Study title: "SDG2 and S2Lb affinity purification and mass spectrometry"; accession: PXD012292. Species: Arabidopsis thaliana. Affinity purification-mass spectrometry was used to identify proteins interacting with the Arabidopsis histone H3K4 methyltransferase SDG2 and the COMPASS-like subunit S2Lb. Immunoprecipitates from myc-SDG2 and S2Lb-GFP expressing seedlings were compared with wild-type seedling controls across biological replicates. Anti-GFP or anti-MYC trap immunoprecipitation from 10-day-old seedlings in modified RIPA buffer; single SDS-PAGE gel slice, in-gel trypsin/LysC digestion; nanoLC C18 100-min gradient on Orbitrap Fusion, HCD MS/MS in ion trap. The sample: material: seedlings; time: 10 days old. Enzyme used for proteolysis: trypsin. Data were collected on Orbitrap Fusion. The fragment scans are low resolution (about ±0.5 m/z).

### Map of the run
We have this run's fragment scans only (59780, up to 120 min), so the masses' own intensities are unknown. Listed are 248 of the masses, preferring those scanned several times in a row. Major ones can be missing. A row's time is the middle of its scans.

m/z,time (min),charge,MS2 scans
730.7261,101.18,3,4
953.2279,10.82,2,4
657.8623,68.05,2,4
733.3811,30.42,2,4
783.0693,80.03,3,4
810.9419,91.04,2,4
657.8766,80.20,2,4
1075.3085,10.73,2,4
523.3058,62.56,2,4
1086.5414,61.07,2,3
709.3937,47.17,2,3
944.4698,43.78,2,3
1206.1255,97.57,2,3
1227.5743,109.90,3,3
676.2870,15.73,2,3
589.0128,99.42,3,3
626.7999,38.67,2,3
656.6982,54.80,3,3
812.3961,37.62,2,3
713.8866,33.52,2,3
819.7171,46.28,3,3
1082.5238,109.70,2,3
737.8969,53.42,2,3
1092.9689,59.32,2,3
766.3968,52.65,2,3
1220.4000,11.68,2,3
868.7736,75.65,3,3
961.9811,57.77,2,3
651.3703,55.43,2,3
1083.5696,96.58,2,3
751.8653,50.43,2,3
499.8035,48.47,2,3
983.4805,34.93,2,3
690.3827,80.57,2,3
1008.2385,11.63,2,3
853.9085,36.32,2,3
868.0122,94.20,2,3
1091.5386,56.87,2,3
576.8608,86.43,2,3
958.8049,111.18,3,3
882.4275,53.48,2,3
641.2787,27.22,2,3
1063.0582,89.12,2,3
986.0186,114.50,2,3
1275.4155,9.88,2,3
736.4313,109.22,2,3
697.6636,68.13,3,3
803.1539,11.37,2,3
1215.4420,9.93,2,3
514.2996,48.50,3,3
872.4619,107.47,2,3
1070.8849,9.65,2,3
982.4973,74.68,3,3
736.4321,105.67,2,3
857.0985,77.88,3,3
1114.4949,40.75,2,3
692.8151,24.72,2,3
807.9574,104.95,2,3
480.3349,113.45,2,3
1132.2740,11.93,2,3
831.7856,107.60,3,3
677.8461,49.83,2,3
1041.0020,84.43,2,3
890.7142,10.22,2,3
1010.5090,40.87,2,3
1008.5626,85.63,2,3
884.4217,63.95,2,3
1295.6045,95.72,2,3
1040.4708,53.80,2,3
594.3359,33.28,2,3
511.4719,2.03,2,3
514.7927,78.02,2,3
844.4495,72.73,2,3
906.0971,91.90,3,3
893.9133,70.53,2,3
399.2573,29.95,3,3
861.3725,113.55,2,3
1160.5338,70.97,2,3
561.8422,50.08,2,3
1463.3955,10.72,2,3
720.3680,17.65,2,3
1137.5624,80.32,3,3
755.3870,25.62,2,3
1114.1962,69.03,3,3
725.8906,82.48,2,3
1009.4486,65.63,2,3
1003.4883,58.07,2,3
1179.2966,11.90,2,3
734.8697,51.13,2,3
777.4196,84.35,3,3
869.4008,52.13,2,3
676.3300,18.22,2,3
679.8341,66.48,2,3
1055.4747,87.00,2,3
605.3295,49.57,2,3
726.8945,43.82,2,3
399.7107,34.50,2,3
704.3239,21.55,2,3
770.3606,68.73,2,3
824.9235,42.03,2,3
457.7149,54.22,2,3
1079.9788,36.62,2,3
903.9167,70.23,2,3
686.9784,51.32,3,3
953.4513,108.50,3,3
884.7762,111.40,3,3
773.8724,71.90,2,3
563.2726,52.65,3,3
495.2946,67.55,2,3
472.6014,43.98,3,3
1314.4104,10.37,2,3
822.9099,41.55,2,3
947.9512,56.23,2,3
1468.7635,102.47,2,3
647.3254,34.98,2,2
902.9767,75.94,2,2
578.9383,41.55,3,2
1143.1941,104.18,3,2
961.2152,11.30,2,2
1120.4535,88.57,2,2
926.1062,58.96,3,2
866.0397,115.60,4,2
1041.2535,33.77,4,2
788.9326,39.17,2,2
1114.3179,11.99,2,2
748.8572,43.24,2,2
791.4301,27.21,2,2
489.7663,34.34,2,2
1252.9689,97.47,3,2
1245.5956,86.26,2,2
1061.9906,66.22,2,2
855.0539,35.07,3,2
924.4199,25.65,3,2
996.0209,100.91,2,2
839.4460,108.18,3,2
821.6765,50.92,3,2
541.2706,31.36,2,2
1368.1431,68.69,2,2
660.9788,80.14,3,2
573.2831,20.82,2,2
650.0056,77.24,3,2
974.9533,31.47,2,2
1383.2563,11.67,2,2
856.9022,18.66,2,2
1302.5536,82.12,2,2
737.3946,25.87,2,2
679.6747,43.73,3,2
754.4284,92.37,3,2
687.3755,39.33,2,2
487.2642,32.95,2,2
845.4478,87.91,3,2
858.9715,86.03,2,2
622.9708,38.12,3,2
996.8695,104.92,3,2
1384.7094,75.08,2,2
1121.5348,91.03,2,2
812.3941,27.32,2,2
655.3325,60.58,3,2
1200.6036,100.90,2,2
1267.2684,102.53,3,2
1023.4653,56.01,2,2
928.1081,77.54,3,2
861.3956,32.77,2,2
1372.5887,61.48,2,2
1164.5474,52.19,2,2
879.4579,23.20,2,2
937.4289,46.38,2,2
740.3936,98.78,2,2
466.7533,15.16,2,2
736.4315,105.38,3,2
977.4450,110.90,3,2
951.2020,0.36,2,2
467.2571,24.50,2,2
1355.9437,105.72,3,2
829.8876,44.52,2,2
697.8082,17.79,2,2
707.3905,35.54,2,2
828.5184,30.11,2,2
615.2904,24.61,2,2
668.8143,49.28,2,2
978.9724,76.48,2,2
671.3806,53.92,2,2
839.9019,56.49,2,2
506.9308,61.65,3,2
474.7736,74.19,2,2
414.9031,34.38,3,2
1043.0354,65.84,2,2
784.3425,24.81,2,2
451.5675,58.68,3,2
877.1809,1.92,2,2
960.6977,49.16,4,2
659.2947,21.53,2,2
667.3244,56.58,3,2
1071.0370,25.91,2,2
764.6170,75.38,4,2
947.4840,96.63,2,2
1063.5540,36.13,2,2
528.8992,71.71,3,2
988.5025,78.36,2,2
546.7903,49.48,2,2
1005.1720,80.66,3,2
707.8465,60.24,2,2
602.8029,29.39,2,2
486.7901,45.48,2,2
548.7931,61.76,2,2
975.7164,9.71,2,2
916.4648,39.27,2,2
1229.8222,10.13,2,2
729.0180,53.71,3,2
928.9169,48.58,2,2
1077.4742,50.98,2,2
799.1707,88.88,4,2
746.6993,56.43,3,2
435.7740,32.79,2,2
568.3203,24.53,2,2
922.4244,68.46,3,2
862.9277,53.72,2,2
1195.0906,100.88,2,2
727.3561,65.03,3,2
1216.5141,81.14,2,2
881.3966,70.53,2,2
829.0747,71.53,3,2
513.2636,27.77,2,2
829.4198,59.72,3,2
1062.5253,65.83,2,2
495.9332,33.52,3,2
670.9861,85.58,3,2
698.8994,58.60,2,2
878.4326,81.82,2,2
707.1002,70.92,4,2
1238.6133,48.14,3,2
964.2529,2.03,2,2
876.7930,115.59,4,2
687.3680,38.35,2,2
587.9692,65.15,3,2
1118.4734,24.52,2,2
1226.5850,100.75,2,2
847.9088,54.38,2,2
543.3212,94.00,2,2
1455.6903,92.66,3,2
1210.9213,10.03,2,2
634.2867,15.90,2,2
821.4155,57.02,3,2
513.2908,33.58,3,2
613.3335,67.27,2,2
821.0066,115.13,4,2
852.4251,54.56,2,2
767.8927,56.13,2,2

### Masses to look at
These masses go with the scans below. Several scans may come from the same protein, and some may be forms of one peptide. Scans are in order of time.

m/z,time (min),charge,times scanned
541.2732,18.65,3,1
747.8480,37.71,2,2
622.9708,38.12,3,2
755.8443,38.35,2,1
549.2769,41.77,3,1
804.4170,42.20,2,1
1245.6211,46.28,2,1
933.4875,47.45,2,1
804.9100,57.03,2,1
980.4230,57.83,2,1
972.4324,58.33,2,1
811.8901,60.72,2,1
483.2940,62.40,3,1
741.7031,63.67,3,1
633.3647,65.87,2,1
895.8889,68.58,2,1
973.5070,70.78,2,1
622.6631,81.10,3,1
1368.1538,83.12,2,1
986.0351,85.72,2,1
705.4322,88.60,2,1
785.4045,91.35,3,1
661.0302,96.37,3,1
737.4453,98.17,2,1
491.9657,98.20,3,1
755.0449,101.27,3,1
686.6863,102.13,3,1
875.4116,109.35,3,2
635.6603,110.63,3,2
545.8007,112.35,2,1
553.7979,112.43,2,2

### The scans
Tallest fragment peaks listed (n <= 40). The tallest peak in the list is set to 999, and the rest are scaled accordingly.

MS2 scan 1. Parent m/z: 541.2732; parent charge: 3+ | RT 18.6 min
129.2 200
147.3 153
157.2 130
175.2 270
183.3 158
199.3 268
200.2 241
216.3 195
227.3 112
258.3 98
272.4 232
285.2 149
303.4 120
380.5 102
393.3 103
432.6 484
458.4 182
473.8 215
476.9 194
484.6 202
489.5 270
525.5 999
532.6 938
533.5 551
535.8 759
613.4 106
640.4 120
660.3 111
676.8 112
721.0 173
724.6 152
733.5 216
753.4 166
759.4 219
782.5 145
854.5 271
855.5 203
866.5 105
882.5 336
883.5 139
Peaks accounted for: 175.2 is y1 +R | 303.4 is y2 +Q | 216.3 is y3++ +Q | 432.6 is y6++ +REF | 525.5 is y8++ +AD | 676.8 is y11++ +TSD | 733.5 is y12++ +I | 759.4 is b7 | 380.5 is b7++ | 660.3 is b11++ | 157.2 is y1-H2O | 285.2 is y2-H2O | 129.2 is a1 | 458.4 is b4 or b8++ | 724.6 is b12++ or y12-H2O++
Plausible peptides:
1. RITSDADREFQQR 0.99
From: Protein kinase domain-containing protein (At5g14720, A0A384KAM9)

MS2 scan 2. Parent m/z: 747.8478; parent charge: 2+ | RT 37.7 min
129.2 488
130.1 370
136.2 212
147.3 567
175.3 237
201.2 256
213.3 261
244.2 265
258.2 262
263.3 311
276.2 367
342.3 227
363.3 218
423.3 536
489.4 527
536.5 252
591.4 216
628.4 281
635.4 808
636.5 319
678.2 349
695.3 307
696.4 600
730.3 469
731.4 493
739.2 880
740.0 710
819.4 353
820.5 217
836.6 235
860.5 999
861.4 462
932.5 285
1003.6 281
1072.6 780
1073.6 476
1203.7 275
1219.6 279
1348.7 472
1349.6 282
Peaks accounted for: none
Plausible peptides: unidentified

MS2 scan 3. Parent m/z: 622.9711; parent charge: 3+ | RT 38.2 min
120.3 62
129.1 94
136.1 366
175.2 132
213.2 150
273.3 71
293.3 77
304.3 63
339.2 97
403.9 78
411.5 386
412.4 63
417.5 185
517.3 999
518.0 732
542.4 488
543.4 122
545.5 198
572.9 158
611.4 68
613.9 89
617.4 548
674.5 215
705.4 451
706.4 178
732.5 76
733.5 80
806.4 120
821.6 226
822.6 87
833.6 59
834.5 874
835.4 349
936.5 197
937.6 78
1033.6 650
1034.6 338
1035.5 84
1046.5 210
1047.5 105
Peaks accounted for: 175.2 is y1 +R | 304.3 is y2 +E | 545.5 is y4 +KL | 273.3 is y4++ | 674.5 is y5 +E | 821.6 is y6 +F | 411.5 is y6++ | 936.5 is y7 +D | 1033.6 is y8 +P | 517.3 is y8++ | 542.4 is b5 | 705.4 is b6 +Y | 834.5 is b7 +E | 1046.5 is b9 +PD | 572.9 is y9-H2O++ | 732.5 is y12-H2O++ | 213.2 is b4-H2O++ | 806.4 is a7 | 617.4 is parent-H2O+++ | 120.3 is immonium F | 136.1 is immonium Y | 543.4 is b5 M+1 | 706.4 is b6 M+1 | 822.6 is y6 M+1 | 835.4 is b7 M+1 | 937.6 is y7 M+1 | 1034.6 is y8 M+1 | 1047.5 is b9 M+1
Plausible peptides:
1. NRDGVYEPDFEKLER 0.99
From: Chlorophyll a-b binding protein, chloroplastic (AN1_LOCUS1714, A0A654EA44)

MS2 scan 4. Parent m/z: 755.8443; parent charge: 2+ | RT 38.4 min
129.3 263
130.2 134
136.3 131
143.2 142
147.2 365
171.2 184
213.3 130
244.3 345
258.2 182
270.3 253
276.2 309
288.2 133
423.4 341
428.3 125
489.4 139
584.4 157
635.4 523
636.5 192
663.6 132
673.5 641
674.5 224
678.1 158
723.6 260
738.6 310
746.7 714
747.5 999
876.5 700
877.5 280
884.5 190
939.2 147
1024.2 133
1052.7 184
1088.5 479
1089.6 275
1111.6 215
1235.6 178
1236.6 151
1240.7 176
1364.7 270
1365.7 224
Peaks accounted for: 147.2 is y1 +K | 276.2 is y2 +E | 423.4 is y3 +F | 635.4 is y5 +PD | 678.1 is y11++ | 428.3 is b3 +[Acetyl]-NRD | 584.4 is b5 +GV | 876.5 is b7 +YE | 1088.5 is b9 +PD | 1235.6 is b10 +F | 1364.7 is b11 +E | 258.2 is y2-H2O | 129.3 is a1 or y1-H2O | 746.7 is parent-H2O++ | 136.3 is immonium Y | 636.5 is y5 M+1 | 877.5 is b7 M+1 | 1089.6 is b9 M+1 | 1236.6 is b10 M+1 | 1365.7 is b11 M+1
Plausible peptides:
1. [Acetyl]-NRDGVYEPDFEK 0.50
From: Chlorophyll a-b binding protein, chloroplastic (AN1_LOCUS1714, A0A654EA44), if the peptide is right

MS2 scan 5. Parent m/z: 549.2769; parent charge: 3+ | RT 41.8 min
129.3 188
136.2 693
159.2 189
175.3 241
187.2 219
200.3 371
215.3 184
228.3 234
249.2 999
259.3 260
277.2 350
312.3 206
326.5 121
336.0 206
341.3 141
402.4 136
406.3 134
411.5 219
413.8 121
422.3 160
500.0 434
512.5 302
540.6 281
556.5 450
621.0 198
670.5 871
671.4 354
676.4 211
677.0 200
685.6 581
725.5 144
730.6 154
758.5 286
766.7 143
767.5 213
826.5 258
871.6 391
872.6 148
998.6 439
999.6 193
Peaks accounted for: 175.3 is y1 +R | 312.3 is y2 +H | 512.5 is y4 +TV | 670.5 is y6 +SA | 336.0 is y6++ | 826.5 is y8 +GV | 413.8 is y8++ | 998.6 is y10 +GD | 500.0 is y10++ | 556.5 is y11++ +I | 621.0 is y12++ +E | 685.6 is y13++ +E | 277.2 is b2 +LY | 406.3 is b3 +E | 259.3 is b2-H2O | 249.2 is a2 | 136.2 is immonium Y | 671.4 is y6 M+1 | 999.6 is y10 M+1
Plausible peptides:
1. LYEEIGDGVSATVHR 0.99
From: Protein kinase domain-containing protein (At5g14720, A0A384KAM9)

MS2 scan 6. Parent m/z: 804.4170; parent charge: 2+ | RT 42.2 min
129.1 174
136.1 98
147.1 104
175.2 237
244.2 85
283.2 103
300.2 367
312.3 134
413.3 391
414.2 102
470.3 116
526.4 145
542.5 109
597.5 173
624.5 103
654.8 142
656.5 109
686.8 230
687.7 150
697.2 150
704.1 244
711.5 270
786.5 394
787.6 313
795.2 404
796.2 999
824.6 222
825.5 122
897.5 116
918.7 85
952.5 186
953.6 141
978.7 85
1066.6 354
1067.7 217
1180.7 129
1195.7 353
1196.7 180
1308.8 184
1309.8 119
Peaks accounted for: 175.2 is y1 +R | 312.3 is y2 +H | 526.4 is y4 +LT | 597.5 is y5 +A | 711.5 is y6 +N | 824.6 is y7 +L | 952.5 is y8 +Q | 1066.6 is y9 +N | 1195.7 is y10 +E | 1308.8 is y11 +L | 300.2 is b3 +NGQ | 542.5 is b5 +LE | 656.5 is b6 +N | 897.5 is b8 +QL | 283.2 is b3-NH3 | 413.3 is b4 or y3 | 795.2 is parent-H2O++ | 825.5 is y7 M+1 | 953.6 is y8 M+1 | 1067.7 is y9 M+1 | 1196.7 is y10 M+1 | 1309.8 is y11 M+1
Plausible peptides:
1. NGQLENQLNALTHR 0.99
From: Protein kinase domain-containing protein (At5g14720, A0A384KAM9)

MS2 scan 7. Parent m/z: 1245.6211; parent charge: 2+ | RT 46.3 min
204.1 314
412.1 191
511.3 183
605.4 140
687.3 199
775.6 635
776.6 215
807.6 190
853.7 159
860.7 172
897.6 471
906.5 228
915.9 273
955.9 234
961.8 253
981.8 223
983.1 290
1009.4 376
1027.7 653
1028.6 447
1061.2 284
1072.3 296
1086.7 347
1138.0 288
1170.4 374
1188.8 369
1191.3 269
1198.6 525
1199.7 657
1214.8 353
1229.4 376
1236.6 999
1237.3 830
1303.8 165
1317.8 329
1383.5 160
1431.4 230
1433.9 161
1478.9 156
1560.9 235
Peaks accounted for: 687.3 is y6 | 1431.4 is y13 | 981.8 is y18++ | 1188.8 is b12 | 1317.8 is b13 +E | 511.3 is b6-H2O | 1236.6 is parent-H2O++
Plausible peptides:
1. ASIGSLAETTKEEDTAAQNTSLPR 0.60
From: Protein kinase domain-containing protein (At5g14720, A0A384KAM9), if the peptide is right

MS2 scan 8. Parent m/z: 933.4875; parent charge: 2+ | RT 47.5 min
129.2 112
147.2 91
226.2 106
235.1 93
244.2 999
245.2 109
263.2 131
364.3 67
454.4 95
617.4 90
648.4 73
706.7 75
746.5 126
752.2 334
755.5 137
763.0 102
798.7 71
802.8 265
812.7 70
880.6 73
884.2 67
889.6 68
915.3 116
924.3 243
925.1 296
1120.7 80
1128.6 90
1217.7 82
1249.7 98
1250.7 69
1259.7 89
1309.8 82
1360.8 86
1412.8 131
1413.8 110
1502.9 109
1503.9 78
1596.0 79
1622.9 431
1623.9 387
Peaks accounted for: 147.2 is y1 +K | 244.2 is y2 +P | 454.4 is y4 +PI | 617.4 is y5 +Y | 746.5 is y6 +E | 1217.7 is y10 | 1502.9 is y13 +PST | 752.2 is y13++ | 802.8 is y14++ +T | 884.2 is y15++ +Y | 263.2 is b2 +VY | 364.3 is b3 +T | 1120.7 is b10 | 1249.7 is b11 +E | 1412.8 is b12 +Y | 755.5 is b13++ +P | 1622.9 is b14 +I | 129.2 is y1-H2O | 226.2 is y2-H2O | 235.1 is a2 | 924.3 is parent-H2O++ | 1250.7 is b11 M+1 | 1413.8 is b12 M+1 | 1503.9 is y13 M+1 | 1623.9 is b14 M+1
Plausible peptides:
1. VYTPSTSLRDEYPIPK 0.99
From: hypothetical protein (AXX17_At1g70610, A0A178WJJ9)

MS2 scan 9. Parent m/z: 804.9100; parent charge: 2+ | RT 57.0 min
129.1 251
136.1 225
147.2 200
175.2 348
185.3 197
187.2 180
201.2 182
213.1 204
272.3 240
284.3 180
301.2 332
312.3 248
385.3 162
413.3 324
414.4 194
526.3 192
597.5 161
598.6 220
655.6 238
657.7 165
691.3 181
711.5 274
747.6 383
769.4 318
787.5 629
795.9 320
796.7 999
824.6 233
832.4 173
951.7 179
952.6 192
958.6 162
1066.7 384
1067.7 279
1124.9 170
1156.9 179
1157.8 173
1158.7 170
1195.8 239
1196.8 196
Compared with scan 6, this peptide measures about 0.99 Da heavier. Shared peaks include that scan's y1, y2, y5, y6, y7, y8, y9 and y10.
Peaks accounted for: 175.2 is y1 +R | 312.3 is y2 +H | 413.3 is y3 +T | 597.5 is y5 +AL | 711.5 is y6 +N | 824.6 is y7 +L | 952.6 is y8 +Q | 1066.7 is y9 +N | 1195.8 is y10 +E | 598.6 is y10++ | 747.6 is y13++ +GQL | 301.2 is b3 +N[Deamidated]GQ | 284.3 is b3-NH3 | 526.3 is b5-NH3 or y4 | 795.9 is parent-H2O++ | 1067.7 is y9 M+1
Plausible peptides:
1. N[Deamidated]GQLENQLNALTHR 0.95
From: Protein kinase domain-containing protein (At5g14720, A0A384KAM9)

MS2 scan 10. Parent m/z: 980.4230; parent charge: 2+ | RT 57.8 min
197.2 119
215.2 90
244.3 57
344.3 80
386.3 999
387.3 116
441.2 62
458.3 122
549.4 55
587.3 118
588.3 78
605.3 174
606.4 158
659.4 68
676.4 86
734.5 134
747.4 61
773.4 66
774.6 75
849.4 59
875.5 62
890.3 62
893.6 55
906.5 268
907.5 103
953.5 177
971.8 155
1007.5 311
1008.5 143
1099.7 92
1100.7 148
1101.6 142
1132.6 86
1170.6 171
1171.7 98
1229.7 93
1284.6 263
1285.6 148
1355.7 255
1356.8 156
Peaks accounted for: 386.3 is y4 | 549.4 is y5 +Y | 606.4 is y6 +G | 734.5 is y7 +Q | 849.4 is y8 +D | 906.5 is y9 +G | 1007.5 is y10 +T | 1170.6 is y11 +Y | 1284.6 is y12 +N | 1355.7 is y13 +A | 215.2 is b2 +[Acetyl]-TA | 344.3 is b3 +E | 458.3 is b4 +N | 605.3 is b5 +F | 676.4 is b6 +A | 953.5 is b8 +NY | 197.2 is b2-H2O | 441.2 is b4-NH3 | 587.3 is b5-H2O | 659.4 is b6-NH3 | 773.4 is b7-NH3 | 971.8 is parent-H2O++ | 387.3 is y4 M+1 | 907.5 is y9 M+1 | 1008.5 is y10 M+1 | 1171.7 is y11 M+1 | 1285.6 is y12 M+1 | 1356.8 is y13 M+1
Plausible peptides:
1. [Acetyl]-TAENFANYTGDQGYPGGR 0.80
From: Chlorophyll a-b binding protein, chloroplastic (AN1_LOCUS1714, A0A654EA44), if the peptide is right

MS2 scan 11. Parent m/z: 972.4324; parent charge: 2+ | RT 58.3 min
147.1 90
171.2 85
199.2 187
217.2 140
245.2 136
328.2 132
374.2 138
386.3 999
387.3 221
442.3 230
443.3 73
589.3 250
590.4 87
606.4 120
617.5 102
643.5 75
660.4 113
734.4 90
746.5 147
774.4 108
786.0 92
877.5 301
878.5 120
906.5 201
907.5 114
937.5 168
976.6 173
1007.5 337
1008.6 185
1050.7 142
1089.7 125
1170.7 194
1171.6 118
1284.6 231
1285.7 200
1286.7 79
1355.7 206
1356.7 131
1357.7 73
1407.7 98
Peaks accounted for: 386.3 is y4 | 606.4 is y6 +GY | 734.4 is y7 +Q | 906.5 is y9 +GD | 1007.5 is y10 +T | 1170.7 is y11 +Y | 1284.6 is y12 +N | 1355.7 is y13 +A | 199.2 is b2 +[Delta:H(2)C(2)]-TA | 328.2 is b3 +E | 442.3 is b4 +N | 589.3 is b5 +F | 660.4 is b6 +A | 774.4 is b7 +N | 937.5 is b8 +Y | 643.5 is b6-NH3 | 171.2 is a2 | 746.5 is a7 | 387.3 is y4 M+1 | 443.3 is b4 M+1 | 590.4 is b5 M+1 | 907.5 is y9 M+1 | 1008.6 is y10 M+1 | 1171.6 is y11 M+1 | 1285.7 is y12 M+1 | 1356.7 is y13 M+1
Plausible peptides:
1. [Delta:H(2)C(2)]-TAENFANYTGDQGYPGGR 0.85
From: Chlorophyll a-b binding protein, chloroplastic (AN1_LOCUS1714, A0A654EA44)

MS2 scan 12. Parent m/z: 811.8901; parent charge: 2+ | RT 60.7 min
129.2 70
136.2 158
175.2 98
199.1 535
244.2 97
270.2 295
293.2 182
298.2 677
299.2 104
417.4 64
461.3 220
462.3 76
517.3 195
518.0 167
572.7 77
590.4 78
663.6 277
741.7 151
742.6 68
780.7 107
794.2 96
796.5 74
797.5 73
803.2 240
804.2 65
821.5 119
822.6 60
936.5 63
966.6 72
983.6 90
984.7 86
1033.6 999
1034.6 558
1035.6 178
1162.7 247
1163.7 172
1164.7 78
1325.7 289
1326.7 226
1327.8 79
Relative to scan 3, this peptide measures about 244.13 Da lighter. Recurring here: that scan's y1, y6, y7, y8 and y8++. Moved by the same mass: scan 3's b5 to 298.2 (b3 here), b6 to 461.3 (b4 here), b7 to 590.4 (b5 here).
Peaks accounted for: 175.2 is y1 +R | 417.4 is y3 +LE | 821.5 is y6 +FEK | 936.5 is y7 +D | 1033.6 is y8 +P | 517.3 is y8++ | 1162.7 is y9 +E | 1325.7 is y10 +Y | 663.6 is y10++ | 741.7 is y12++ +GV | 199.1 is b2 +[Delta:H(2)C(2)]-DG | 298.2 is b3 +V | 461.3 is b4 +Y | 590.4 is b5 +E | 270.2 is a3 | 803.2 is parent-H2O++ | 136.2 is immonium Y | 462.3 is b4 M+1 | 822.6 is y6 M+1 | 1034.6 is y8 M+1 | 1163.7 is y9 M+1 | 1326.7 is y10 M+1
Plausible peptides:
1. [Delta:H(2)C(2)]-DGVYEPDFEKLER 0.85
From: Chlorophyll a-b binding protein, chloroplastic (AN1_LOCUS1714, A0A654EA44)

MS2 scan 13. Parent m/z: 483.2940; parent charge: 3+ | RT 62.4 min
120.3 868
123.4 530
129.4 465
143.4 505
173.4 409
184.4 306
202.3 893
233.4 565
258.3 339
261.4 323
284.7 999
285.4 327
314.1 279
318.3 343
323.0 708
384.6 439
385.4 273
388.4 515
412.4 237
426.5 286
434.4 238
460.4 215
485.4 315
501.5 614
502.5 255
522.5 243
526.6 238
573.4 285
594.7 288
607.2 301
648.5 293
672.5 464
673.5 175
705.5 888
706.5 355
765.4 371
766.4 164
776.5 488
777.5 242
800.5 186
Peaks accounted for: 388.4 is y3 +LQK | 501.5 is y4 +L | 648.5 is y5 +F | 705.5 is y6 +G | 776.5 is y7 +A | 594.7 is y11++ | 434.4 is y12+++ +L | 573.4 is b5 | 672.5 is b6 +V | 800.5 is b8 +AG | 120.3 is immonium F | 502.5 is y4 M+1 | 673.5 is b6 M+1 | 706.5 is y6 M+1 | 777.5 is y7 M+1
Plausible peptides:
1. FLKPSVAGFLLQK 0.99
From: Phosphoglycerate kinase 1, chloroplastic (PGK1, Q9LD57) (or a close relative)

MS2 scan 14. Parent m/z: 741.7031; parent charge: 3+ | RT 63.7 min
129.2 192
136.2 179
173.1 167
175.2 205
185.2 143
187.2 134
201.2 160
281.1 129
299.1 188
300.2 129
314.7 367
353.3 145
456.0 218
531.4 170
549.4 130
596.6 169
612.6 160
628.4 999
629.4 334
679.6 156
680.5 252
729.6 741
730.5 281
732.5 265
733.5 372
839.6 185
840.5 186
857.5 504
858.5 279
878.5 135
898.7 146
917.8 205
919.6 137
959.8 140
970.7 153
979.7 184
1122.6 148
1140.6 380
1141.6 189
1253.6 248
Peaks accounted for: 175.2 is y1 +R | 531.4 is y5 | 628.4 is y6 +P | 314.7 is y6++ | 729.6 is y7 +T | 857.5 is y8 +Q | 970.7 is y9 +L | 456.0 is b9++ | 1140.6 is b11 +DD | 1253.6 is b12 +L | 839.6 is y8-H2O | 840.5 is y8-NH3 | 353.3 is b4-NH3 | 1122.6 is b11-H2O | 629.4 is y6 M+1 | 730.5 is y7 M+1 | 858.5 is y8 M+1 | 1141.6 is b11 M+1
Plausible peptides:
1. QPGSPETNVDDLLQTPPATSR 0.90
From: Protein kinase domain-containing protein (At5g14720, A0A384KAM9)

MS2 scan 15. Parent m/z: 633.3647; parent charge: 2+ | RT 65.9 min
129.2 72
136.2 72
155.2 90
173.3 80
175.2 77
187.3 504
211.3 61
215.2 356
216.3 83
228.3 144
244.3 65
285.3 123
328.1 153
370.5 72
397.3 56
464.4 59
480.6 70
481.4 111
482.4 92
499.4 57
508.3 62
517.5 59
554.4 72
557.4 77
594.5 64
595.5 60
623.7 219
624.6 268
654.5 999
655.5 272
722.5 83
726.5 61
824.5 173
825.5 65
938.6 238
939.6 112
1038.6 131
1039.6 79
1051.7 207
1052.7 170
Peaks accounted for: 175.2 is y1 +R | 557.4 is y5 | 654.5 is y6 +P | 824.5 is y8 +GL | 938.6 is y9 +N | 1051.7 is y10 +L | 215.2 is b2 +TI | 499.4 is b5 +LNG | 517.5 is y10-H2O++ | 481.4 is b5-H2O | 594.5 is b6-H2O | 187.3 is a2 | 624.6 is parent-H2O++ | 655.5 is y6 M+1 | 825.5 is y8 M+1 | 939.6 is y9 M+1 | 1052.7 is y10 M+1
Plausible peptides:
1. TILNGLPPLGDR 0.99
From: Protein kinase domain-containing protein (At5g14720, A0A384KAM9)

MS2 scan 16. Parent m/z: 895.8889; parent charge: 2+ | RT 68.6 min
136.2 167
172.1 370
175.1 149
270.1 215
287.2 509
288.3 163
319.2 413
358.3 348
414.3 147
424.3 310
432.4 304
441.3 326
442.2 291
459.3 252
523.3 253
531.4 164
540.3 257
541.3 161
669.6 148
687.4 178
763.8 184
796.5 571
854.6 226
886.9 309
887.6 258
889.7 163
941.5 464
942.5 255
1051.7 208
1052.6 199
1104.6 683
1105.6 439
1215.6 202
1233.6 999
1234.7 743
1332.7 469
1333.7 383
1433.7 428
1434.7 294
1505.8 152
Peaks accounted for: 319.2 is y2 +HY | 432.4 is y3 +L | 531.4 is y4 +V | 854.6 is y6 +C[Carbamidomethyl]Y | 941.5 is y7 +S | 1104.6 is y8 +Y | 1233.6 is y9 +E | 1332.7 is y10 +V | 1433.7 is y11 +T | 172.1 is b2 +NG | 287.2 is b3 +D | 358.3 is b4 +A | 459.3 is b5 +T | 687.4 is b7 +VE | 414.3 is y3-H2O | 1215.6 is y9-H2O | 270.1 is b3-NH3 | 441.3 is b5-H2O | 540.3 is b6-H2O | 886.9 is parent-H2O++ | 136.2 is immonium Y | 942.5 is y7 M+1 | 1105.6 is y8 M+1 | 1234.7 is y9 M+1 | 1333.7 is y10 M+1 | 1434.7 is y11 M+1
Plausible peptides:
1. NGDATVEYSC[Carbamidomethyl]YVLHY 0.99
From: Dirigent protein 20 (DIR20, Q9C891)

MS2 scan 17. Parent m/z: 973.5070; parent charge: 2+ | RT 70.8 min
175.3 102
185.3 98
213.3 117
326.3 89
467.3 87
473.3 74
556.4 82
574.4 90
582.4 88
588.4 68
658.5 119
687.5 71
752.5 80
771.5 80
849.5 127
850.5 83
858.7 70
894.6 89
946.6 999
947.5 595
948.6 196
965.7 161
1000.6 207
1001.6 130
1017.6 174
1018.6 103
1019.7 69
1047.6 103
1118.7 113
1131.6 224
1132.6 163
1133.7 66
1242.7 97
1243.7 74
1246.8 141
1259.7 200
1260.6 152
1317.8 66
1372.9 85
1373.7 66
Peaks accounted for: 175.3 is y1 +R | 467.3 is y3 +YE | 582.4 is y4 +D | 752.5 is y6 +GL | 849.5 is y7 +P | 946.6 is y8 +P | 1017.6 is y9 +A | 1131.6 is y10 +N | 1259.7 is y11 +Q | 1372.9 is y12 +L | 213.3 is b2 +VL | 326.3 is b3 +L | 473.3 is b4 +M[Oxidation] | 574.4 is b5 +T | 687.5 is b6 +L | 1000.6 is b9 +QNA | 1242.7 is y11-NH3 | 858.7 is y15-H2O++ | 556.4 is b5-H2O | 185.3 is a2 | 850.5 is y7 M+1 | 947.5 is y8 M+1 | 1001.6 is b9 M+1 | 1018.6 is y9 M+1 | 1132.6 is y10 M+1 | 1243.7 is y11-NH3 M+1 | 1260.6 is y11 M+1 | 1373.7 is y12 M+1
Plausible peptides:
1. VLLM[Oxidation]TLQNAPPGLDYER 0.99
From: Protein kinase domain-containing protein (At5g14720, A0A384KAM9)

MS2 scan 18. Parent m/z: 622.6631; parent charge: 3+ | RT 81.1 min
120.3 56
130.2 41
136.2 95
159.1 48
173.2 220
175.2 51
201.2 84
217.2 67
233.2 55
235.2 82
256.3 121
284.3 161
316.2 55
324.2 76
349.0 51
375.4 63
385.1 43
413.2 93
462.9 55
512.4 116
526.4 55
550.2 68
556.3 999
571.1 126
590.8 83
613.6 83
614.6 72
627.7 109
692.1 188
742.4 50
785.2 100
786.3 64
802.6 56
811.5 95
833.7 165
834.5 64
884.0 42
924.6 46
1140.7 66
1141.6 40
Peaks accounted for: 175.2 is y1 +R | 375.4 is y3 +SL | 512.4 is y4 +H | 349.0 is y6++ +AI | 811.5 is y7 +D | 1140.7 is y10 +SEI | 571.1 is y10++ | 627.7 is y11++ +I | 692.1 is y12++ +E | 785.2 is y13++ +W | 833.7 is y14++ +P | 556.3 is y14+++ | 201.2 is b2 +SL | 173.2 is a2 | 159.1 is immonium W | 1141.6 is y10 M+1
Plausible peptides:
1. SLPWEISEIDAIHSLR 0.99
From: Phytochrome E (PHYE, P42498)

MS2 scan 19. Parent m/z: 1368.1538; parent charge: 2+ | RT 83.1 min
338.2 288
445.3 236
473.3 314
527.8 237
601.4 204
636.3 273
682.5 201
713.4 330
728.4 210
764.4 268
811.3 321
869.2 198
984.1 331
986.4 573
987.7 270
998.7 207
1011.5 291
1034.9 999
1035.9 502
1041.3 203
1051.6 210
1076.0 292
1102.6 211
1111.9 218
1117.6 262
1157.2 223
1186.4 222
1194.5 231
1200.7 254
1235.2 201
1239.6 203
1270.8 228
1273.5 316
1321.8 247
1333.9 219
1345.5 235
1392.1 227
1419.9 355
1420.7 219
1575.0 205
Peaks accounted for: 338.2 is y2 +YR | 811.3 is y6 | 986.4 is y18++ | 473.3 is b5 | 636.3 is b6 +Y | 764.4 is b7 +Q
Plausible peptides:
1. SGSIQYQPTGGGIYLDTSVMQVDYR 0.60
From: hypothetical protein (AXX17_At1g70610, A0A178WJJ9), if the peptide is right

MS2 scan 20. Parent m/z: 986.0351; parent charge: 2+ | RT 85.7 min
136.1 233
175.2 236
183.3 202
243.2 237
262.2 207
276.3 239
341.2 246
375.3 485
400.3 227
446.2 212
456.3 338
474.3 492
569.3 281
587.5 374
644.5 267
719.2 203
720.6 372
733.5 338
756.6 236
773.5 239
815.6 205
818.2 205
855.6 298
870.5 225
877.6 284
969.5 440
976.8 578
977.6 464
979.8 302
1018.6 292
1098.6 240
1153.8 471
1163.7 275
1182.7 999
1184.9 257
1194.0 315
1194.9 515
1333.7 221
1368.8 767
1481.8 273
Peaks accounted for: 175.2 is y1 +R | 262.2 is y2 +S | 375.3 is y3 +L | 855.6 is y8 | 969.5 is y9 +N | 1153.8 is y11 +PS | 1098.6 is b11-H2O | 976.8 is parent-H2O++
Plausible peptides:
1. VSGILFSNPSNPVGNILSR 0.90
From: Probable aminotransferase ACS12 (ACS12, Q8GYY0)

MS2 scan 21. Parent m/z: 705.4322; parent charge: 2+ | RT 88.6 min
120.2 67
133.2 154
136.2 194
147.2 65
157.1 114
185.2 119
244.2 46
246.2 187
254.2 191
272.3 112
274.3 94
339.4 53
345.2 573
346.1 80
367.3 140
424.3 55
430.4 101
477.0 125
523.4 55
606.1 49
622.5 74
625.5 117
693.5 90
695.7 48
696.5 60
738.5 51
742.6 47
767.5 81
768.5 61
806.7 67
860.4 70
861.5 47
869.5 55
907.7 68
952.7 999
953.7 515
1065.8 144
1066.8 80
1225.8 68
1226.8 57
Peaks accounted for: 147.2 is y1 +K | 430.4 is y4 +VAI | 742.6 is y7 +NVV | 952.7 is y9 +PL | 477.0 is y9++ | 1065.8 is y10 +I | 1225.8 is y11 +C[Carbamidomethyl] | 185.2 is b2 +AL | 345.2 is b3 +C[Carbamidomethyl] | 157.1 is a2 | 696.5 is parent-H2O++ | 953.7 is y9 M+1 | 1066.8 is y10 M+1 | 1226.8 is y11 M+1
Plausible peptides:
1. ALC[Carbamidomethyl]IPLNVVVAIK 0.99
From: Protein kinase domain-containing protein (At5g14720, A0A384KAM9)

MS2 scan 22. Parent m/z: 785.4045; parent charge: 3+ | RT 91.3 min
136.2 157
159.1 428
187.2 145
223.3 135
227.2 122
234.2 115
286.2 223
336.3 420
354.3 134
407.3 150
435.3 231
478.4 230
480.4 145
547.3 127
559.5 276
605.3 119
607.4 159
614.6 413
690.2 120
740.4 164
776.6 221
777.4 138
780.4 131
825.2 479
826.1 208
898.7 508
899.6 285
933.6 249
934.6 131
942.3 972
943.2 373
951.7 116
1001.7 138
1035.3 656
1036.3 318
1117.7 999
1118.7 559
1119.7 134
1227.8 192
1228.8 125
Peaks accounted for: 234.2 is y2 +SK | 478.4 is y4 +PF | 951.7 is y9 | 825.2 is y16++ | 898.7 is y17++ +F | 942.3 is y18++ +S | 1035.3 is y19++ +W | 187.2 is b2 +AD | 286.2 is b3 +V | 559.5 is b5 +WS | 159.1 is immonium W
Plausible peptides:
1. ADVWSFGITALELAHGHAPFSK 0.90
From: Protein kinase domain-containing protein (At5g14720, A0A384KAM9)

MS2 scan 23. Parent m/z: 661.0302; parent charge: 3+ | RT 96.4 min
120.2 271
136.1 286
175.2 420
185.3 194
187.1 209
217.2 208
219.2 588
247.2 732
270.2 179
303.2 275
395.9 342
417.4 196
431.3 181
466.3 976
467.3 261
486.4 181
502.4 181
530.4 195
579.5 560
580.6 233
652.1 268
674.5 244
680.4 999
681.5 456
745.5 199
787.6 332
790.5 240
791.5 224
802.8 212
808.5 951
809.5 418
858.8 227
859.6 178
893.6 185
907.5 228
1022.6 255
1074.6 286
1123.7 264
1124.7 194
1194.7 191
Peaks accounted for: 175.2 is y1 +R | 303.2 is y2 +Q | 466.3 is y3 +Y | 579.5 is y4 +L | 680.4 is y5 +T | 808.5 is y6 +Q | 907.5 is y7 +V | 1022.6 is y8 +D | 1123.7 is y9 +T | 1194.7 is y10 +A | 247.2 is b2 +VF | 417.4 is b4 +IG | 530.4 is b5 +L | 674.5 is b7 +SG | 787.6 is b8 +L | 1074.6 is b11 +ATD | 790.5 is y6-H2O | 219.2 is a2 | 502.4 is a5 | 120.2 is immonium F | 136.1 is immonium Y | 467.3 is y3 M+1 | 580.6 is y4 M+1 | 681.5 is y5 M+1 | 809.5 is y6 M+1 | 1124.7 is y9 M+1
Plausible peptides:
1. VFIGLSGLATDVQTLYQR 0.99
From: Proteasome subunit beta type-3-A (PBC1, Q9XI05)

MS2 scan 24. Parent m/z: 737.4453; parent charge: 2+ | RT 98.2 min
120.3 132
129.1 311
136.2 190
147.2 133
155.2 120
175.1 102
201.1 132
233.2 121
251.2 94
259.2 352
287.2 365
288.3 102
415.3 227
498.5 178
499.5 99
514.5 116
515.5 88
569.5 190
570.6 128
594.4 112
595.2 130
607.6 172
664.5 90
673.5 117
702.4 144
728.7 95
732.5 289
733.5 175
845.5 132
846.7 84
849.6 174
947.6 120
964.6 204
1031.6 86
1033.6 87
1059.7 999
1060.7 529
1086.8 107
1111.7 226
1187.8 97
Peaks accounted for: 147.2 is y1 +K | 1059.7 is y10 | 1187.8 is y11 +K | 594.4 is y11++ | 287.2 is b2 +[Delta:H(2)C(2)]-FL | 415.3 is b3 +K | 1086.8 is b10 | 664.5 is b12++ +LQ | 129.1 is y1-H2O | 259.2 is a2 | 728.7 is parent-H2O++ | 120.3 is immonium F | 1060.7 is y10 M+1
Plausible peptides:
1. [Delta:H(2)C(2)]-FLKPSVAGFLLQK 0.30
From: Phosphoglycerate kinase 1, chloroplastic (PGK1, Q9LD57) (or a close relative), if the peptide is right

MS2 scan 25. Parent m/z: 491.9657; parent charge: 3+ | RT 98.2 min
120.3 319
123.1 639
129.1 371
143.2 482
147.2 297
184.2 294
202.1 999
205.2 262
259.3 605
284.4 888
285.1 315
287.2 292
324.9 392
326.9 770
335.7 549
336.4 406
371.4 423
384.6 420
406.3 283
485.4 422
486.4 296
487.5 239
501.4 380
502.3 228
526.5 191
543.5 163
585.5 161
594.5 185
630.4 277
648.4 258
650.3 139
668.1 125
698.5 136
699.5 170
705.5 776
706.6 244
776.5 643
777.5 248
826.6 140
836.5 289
Compared with scan 13, this peptide measures about 26.02 Da heavier. Shared peaks include that scan's y4, y5, y6, y7 and y11++. Shifted by that mass: that scan's b6 to 698.5, b8 to 826.6.
Peaks accounted for: 147.2 is y1 +K | 501.4 is y4 +LLQ | 648.4 is y5 +F | 324.9 is y5++ | 705.5 is y6 +G | 776.5 is y7 +A | 594.5 is y11++ | 287.2 is b2 +[Delta:H(2)C(2)]-FL | 698.5 is b6 | 826.6 is b8 +AG | 129.1 is y1-H2O | 630.4 is y5-H2O | 585.5 is y11-H2O++ | 259.3 is a2 | 120.3 is immonium F | 706.6 is y6 M+1 | 777.5 is y7 M+1
Plausible peptides:
1. [Delta:H(2)C(2)]-FLKPSVAGFLLQK 0.70
From: Phosphoglycerate kinase 1, chloroplastic (PGK1, Q9LD57) (or a close relative), if the peptide is right

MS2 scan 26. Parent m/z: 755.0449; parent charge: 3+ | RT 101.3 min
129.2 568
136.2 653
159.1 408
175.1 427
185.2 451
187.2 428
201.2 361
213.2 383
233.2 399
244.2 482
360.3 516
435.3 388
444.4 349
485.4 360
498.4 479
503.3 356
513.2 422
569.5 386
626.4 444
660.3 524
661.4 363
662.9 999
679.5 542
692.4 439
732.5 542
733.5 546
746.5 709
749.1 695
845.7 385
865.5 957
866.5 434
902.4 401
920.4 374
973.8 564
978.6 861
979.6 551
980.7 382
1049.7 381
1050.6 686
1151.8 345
Peaks accounted for: none
Plausible peptides: no peptide assigned

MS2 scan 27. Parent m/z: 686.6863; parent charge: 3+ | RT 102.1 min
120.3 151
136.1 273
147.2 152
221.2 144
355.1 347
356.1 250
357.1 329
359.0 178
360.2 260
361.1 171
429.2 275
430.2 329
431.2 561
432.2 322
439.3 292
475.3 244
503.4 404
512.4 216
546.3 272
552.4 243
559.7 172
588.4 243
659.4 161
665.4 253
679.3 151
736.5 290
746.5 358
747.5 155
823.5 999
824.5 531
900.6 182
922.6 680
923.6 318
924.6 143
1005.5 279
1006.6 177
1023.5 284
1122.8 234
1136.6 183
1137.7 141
Peaks accounted for: 147.2 is y1 +K | 439.3 is y3 +YE | 552.4 is y4 +L | 665.4 is y5 +I | 736.5 is y6 +A | 823.5 is y7 +S | 922.6 is y8 +V | 1122.8 is y10 +SL | 1023.5 is b9 | 512.4 is b9++ | 1136.6 is b10 +L | 588.4 is y11-H2O++ | 1005.5 is b9-H2O | 503.4 is b9-H2O++ | 120.3 is immonium F | 136.1 is immonium Y | 824.5 is y7 M+1 | 923.6 is y8 M+1 | 1006.6 is b9-H2O M+1 | 1137.7 is b10 M+1
Plausible peptides:
1. DM[Oxidation]KPETFASLVSAILYEK 0.45
2. DMKP[Oxidation]ETFASLVSAILYEK 0.25
Too few site-determining ions to place the modification firmly.
From: Proteasome subunit beta type-3-A (PBC1, Q9XI05) (or a close relative), if the peptide is right

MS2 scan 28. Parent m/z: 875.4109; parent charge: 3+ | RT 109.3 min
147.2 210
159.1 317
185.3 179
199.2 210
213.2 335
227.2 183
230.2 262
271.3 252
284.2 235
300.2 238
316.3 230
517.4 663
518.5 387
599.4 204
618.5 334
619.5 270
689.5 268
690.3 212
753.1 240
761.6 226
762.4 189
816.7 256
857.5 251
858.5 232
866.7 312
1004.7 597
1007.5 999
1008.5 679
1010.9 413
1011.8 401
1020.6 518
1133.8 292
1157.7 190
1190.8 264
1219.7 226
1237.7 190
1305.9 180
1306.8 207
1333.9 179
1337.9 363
Peaks accounted for: 147.2 is y1 +K | 517.4 is y4 +PWS | 618.5 is y5 +T | 689.5 is y6 +A | 1004.7 is y8 +EW | 1190.8 is y10 +SV | 866.7 is y15++ | 199.2 is b1 +[Acetyl]-R | 599.4 is b4 +WVD | 300.2 is b4++ | 1007.5 is b7 +FFN | 1219.7 is b9 +PD | 1306.8 is b10 +S | 761.6 is b12++ +QS | 857.5 is y7-H2O or y15-H2O++ | 159.1 is immonium W | 1008.5 is b7 M+1
Plausible peptides:
1. [Acetyl]-RWVDFFNPDSQSVEWATPWSK 0.80
From: Chlorophyll a-b binding protein, chloroplastic (AN1_LOCUS1714, A0A654EA44), if the peptide is right

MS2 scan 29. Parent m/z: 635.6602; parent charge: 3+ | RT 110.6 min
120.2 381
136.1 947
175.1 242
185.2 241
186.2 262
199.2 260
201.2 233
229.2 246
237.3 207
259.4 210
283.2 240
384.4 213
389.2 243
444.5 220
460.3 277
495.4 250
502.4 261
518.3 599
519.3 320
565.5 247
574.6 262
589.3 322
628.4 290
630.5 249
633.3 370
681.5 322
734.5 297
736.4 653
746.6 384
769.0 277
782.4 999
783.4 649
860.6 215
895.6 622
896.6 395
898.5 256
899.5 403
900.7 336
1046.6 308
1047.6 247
Peaks accounted for: 389.2 is y4 | 460.3 is y5 +A | 589.3 is y6 +E | 736.4 is y7 +F | 899.5 is y8 +Y | 1046.6 is y9 +F | 185.2 is b2 +LA | 502.4 is b5 +M[Oxidation]VA | 633.3 is b6 +M | 746.6 is b7 +L | 186.2 is y2-H2O | 120.2 is immonium F | 136.1 is immonium Y | 1047.6 is y9 M+1
Plausible peptides:
1. LAM[Oxidation]VAMLIFYFEAGQGK 0.85
2. LAMVAM[Oxidation]LIFYFEAGQGK 0.10
Too few site-determining ions to place the modification firmly.
From: Chlorophyll a-b binding protein, chloroplastic (AN1_LOCUS1714, A0A654EA44)

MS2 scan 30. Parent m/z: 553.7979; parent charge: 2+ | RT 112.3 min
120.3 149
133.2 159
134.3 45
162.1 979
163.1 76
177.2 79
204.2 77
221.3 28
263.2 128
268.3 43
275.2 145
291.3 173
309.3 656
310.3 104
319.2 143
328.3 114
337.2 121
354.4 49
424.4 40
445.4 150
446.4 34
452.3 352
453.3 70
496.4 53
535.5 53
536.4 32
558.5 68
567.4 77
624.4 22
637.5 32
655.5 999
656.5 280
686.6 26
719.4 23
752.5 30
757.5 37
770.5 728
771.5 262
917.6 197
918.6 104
Peaks accounted for: 204.2 is y2 +GK | 275.2 is y3 +A | 445.4 is y5 +GL | 558.5 is y6 +L | 655.5 is y7 +P | 328.3 is y7++ | 770.5 is y8 +D | 917.6 is y9 +F | 337.2 is b2 +[Acetyl]-FF | 452.3 is b3 +D | 719.4 is b6 +PLG | 637.5 is y7-H2O | 752.5 is y8-H2O | 319.2 is b2-H2O | 162.1 is a1 | 309.3 is a2 | 424.4 is a3 | 120.3 is immonium F | 446.4 is y5 M+1 | 453.3 is b3 M+1 | 656.5 is y7 M+1 | 771.5 is y8 M+1 | 918.6 is y9 M+1
Plausible peptides:
1. [Acetyl]-FFDPLGLAGK 0.85
From: Chlorophyll a-b binding protein, chloroplastic (AN1_LOCUS1714, A0A654EA44)

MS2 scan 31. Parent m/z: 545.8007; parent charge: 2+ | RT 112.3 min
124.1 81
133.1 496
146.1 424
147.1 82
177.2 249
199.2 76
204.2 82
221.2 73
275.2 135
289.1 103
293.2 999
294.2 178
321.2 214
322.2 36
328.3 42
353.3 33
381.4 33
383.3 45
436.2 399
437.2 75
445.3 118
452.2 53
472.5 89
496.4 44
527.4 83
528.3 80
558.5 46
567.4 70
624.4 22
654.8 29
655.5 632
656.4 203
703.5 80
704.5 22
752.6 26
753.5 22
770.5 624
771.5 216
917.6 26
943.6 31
Against scan 30, the neutral mass is about 15.99 Da lighter. Shared peaks include scan 30's y2, y3, y5, y6, y7, y7++, y8 and y9. Shifted by that mass: scan 30's b2 to 321.2, b3 to 436.2, b6 to 703.5.
Peaks accounted for: 204.2 is y2 +GK | 275.2 is y3 +A | 445.3 is y5 +GL | 558.5 is y6 +L | 655.5 is y7 +P | 328.3 is y7++ | 770.5 is y8 +D | 917.6 is y9 +F | 321.2 is b2 +[Delta:H(2)C(2)]-FF | 436.2 is b3 +D | 703.5 is b6 +PLG | 752.6 is y8-H2O | 146.1 is a1 | 293.2 is a2 | 437.2 is b3 M+1 | 656.4 is y7 M+1 | 704.5 is b6 M+1 | 771.5 is y8 M+1
Plausible peptides:
1. [Delta:H(2)C(2)]-FFDPLGLAGK 0.80
From: Chlorophyll a-b binding protein, chloroplastic (AN1_LOCUS1714, A0A654EA44), if the peptide is right

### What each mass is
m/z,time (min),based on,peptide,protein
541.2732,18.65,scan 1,RITSDADREFQQR,Protein kinase domain-containing protein (A0A384KAM9)
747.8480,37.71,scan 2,unlabelled,-
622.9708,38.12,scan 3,NRDGVYEPDFEKLER,"Chlorophyll a-b binding protein, chloroplastic (A0A654EA44)"
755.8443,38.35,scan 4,[Acetyl]-NRDGVYEPDFEK (uncertain),"Chlorophyll a-b binding protein, chloroplastic (A0A654EA44), if the peptide is right"
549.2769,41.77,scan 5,LYEEIGDGVSATVHR,Protein kinase domain-containing protein (A0A384KAM9)
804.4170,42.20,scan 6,NGQLENQLNALTHR,Protein kinase domain-containing protein (A0A384KAM9)
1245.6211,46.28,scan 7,ASIGSLAETTKEEDTAAQNTSLPR (uncertain),"Protein kinase domain-containing protein (A0A384KAM9), if the peptide is right"
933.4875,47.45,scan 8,VYTPSTSLRDEYPIPK,hypothetical protein (A0A178WJJ9)
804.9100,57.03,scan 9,N[Deamidated]GQLENQLNALTHR,Protein kinase domain-containing protein (A0A384KAM9)
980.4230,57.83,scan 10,[Acetyl]-TAENFANYTGDQGYPGGR (uncertain),"Chlorophyll a-b binding protein, chloroplastic (A0A654EA44), if the peptide is right"
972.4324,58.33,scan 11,[Delta:H(2)C(2)]-TAENFANYTGDQGYPGGR,"Chlorophyll a-b binding protein, chloroplastic (A0A654EA44)"
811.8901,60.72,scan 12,[Delta:H(2)C(2)]-DGVYEPDFEKLER,"Chlorophyll a-b binding protein, chloroplastic (A0A654EA44)"
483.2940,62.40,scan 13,FLKPSVAGFLLQK,PGK1 (or a close relative)
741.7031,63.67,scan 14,QPGSPETNVDDLLQTPPATSR,Protein kinase domain-containing protein (A0A384KAM9)
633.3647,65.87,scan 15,TILNGLPPLGDR,Protein kinase domain-containing protein (A0A384KAM9)
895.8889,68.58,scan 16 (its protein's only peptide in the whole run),NGDATVEYSC[Carbamidomethyl]YVLHY,DIR20 (rests on one peptide)
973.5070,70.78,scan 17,VLLM[Oxidation]TLQNAPPGLDYER,Protein kinase domain-containing protein (A0A384KAM9)
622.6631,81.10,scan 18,SLPWEISEIDAIHSLR,PHYE
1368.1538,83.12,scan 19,SGSIQYQPTGGGIYLDTSVMQVDYR (uncertain),"hypothetical protein (A0A178WJJ9), if the peptide is right"
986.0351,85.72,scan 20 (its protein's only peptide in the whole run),VSGILFSNPSNPVGNILSR,ACS12 (rests on one peptide)
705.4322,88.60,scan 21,ALC[Carbamidomethyl]IPLNVVVAIK,Protein kinase domain-containing protein (A0A384KAM9)
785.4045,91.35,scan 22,ADVWSFGITALELAHGHAPFSK,Protein kinase domain-containing protein (A0A384KAM9)
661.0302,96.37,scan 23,VFIGLSGLATDVQTLYQR,PBC1
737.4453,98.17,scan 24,[Delta:H(2)C(2)]-FLKPSVAGFLLQK (only a guess),"PGK1 (or a close relative), if the peptide is right"
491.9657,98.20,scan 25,[Delta:H(2)C(2)]-FLKPSVAGFLLQK (uncertain),"PGK1 (or a close relative), if the peptide is right"
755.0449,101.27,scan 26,unlabelled,-
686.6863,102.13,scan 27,DM[Oxidation]KPETFASLVSAILYEK (only a guess),"PBC1 (or a close relative), if the peptide is right"
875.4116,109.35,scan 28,[Acetyl]-RWVDFFNPDSQSVEWATPWSK (uncertain),"Chlorophyll a-b binding protein, chloroplastic (A0A654EA44), if the peptide is right"
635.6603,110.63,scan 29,LAM[Oxidation]VAMLIFYFEAGQGK (site uncertain),"Chlorophyll a-b binding protein, chloroplastic (A0A654EA44)"
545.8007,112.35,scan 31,[Delta:H(2)C(2)]-FFDPLGLAGK (uncertain),"Chlorophyll a-b binding protein, chloroplastic (A0A654EA44), if the peptide is right"
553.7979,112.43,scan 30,[Acetyl]-FFDPLGLAGK,"Chlorophyll a-b binding protein, chloroplastic (A0A654EA44)"

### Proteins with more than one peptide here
- Scans 1, 5, 6, 9, 14, 15, 17, 21 and 22: 8 peptides of Protein kinase domain-containing protein (At5g14720, A0A384KAM9). These scans cover residues 18-45, 199-220, 226-242, 289-300, 494-506, 610-630 and 659-672 of its 674 residues. Scan 7 may belong here too.
- Scans 3, 11, 12, 29 and 30: 5 peptides of Chlorophyll a-b binding protein, chloroplastic (AN1_LOCUS1714, A0A654EA44). These scans cover residues 181-223 and 234-250 of its 258 residues. Scans 4, 10, 28 and 31 may belong here too.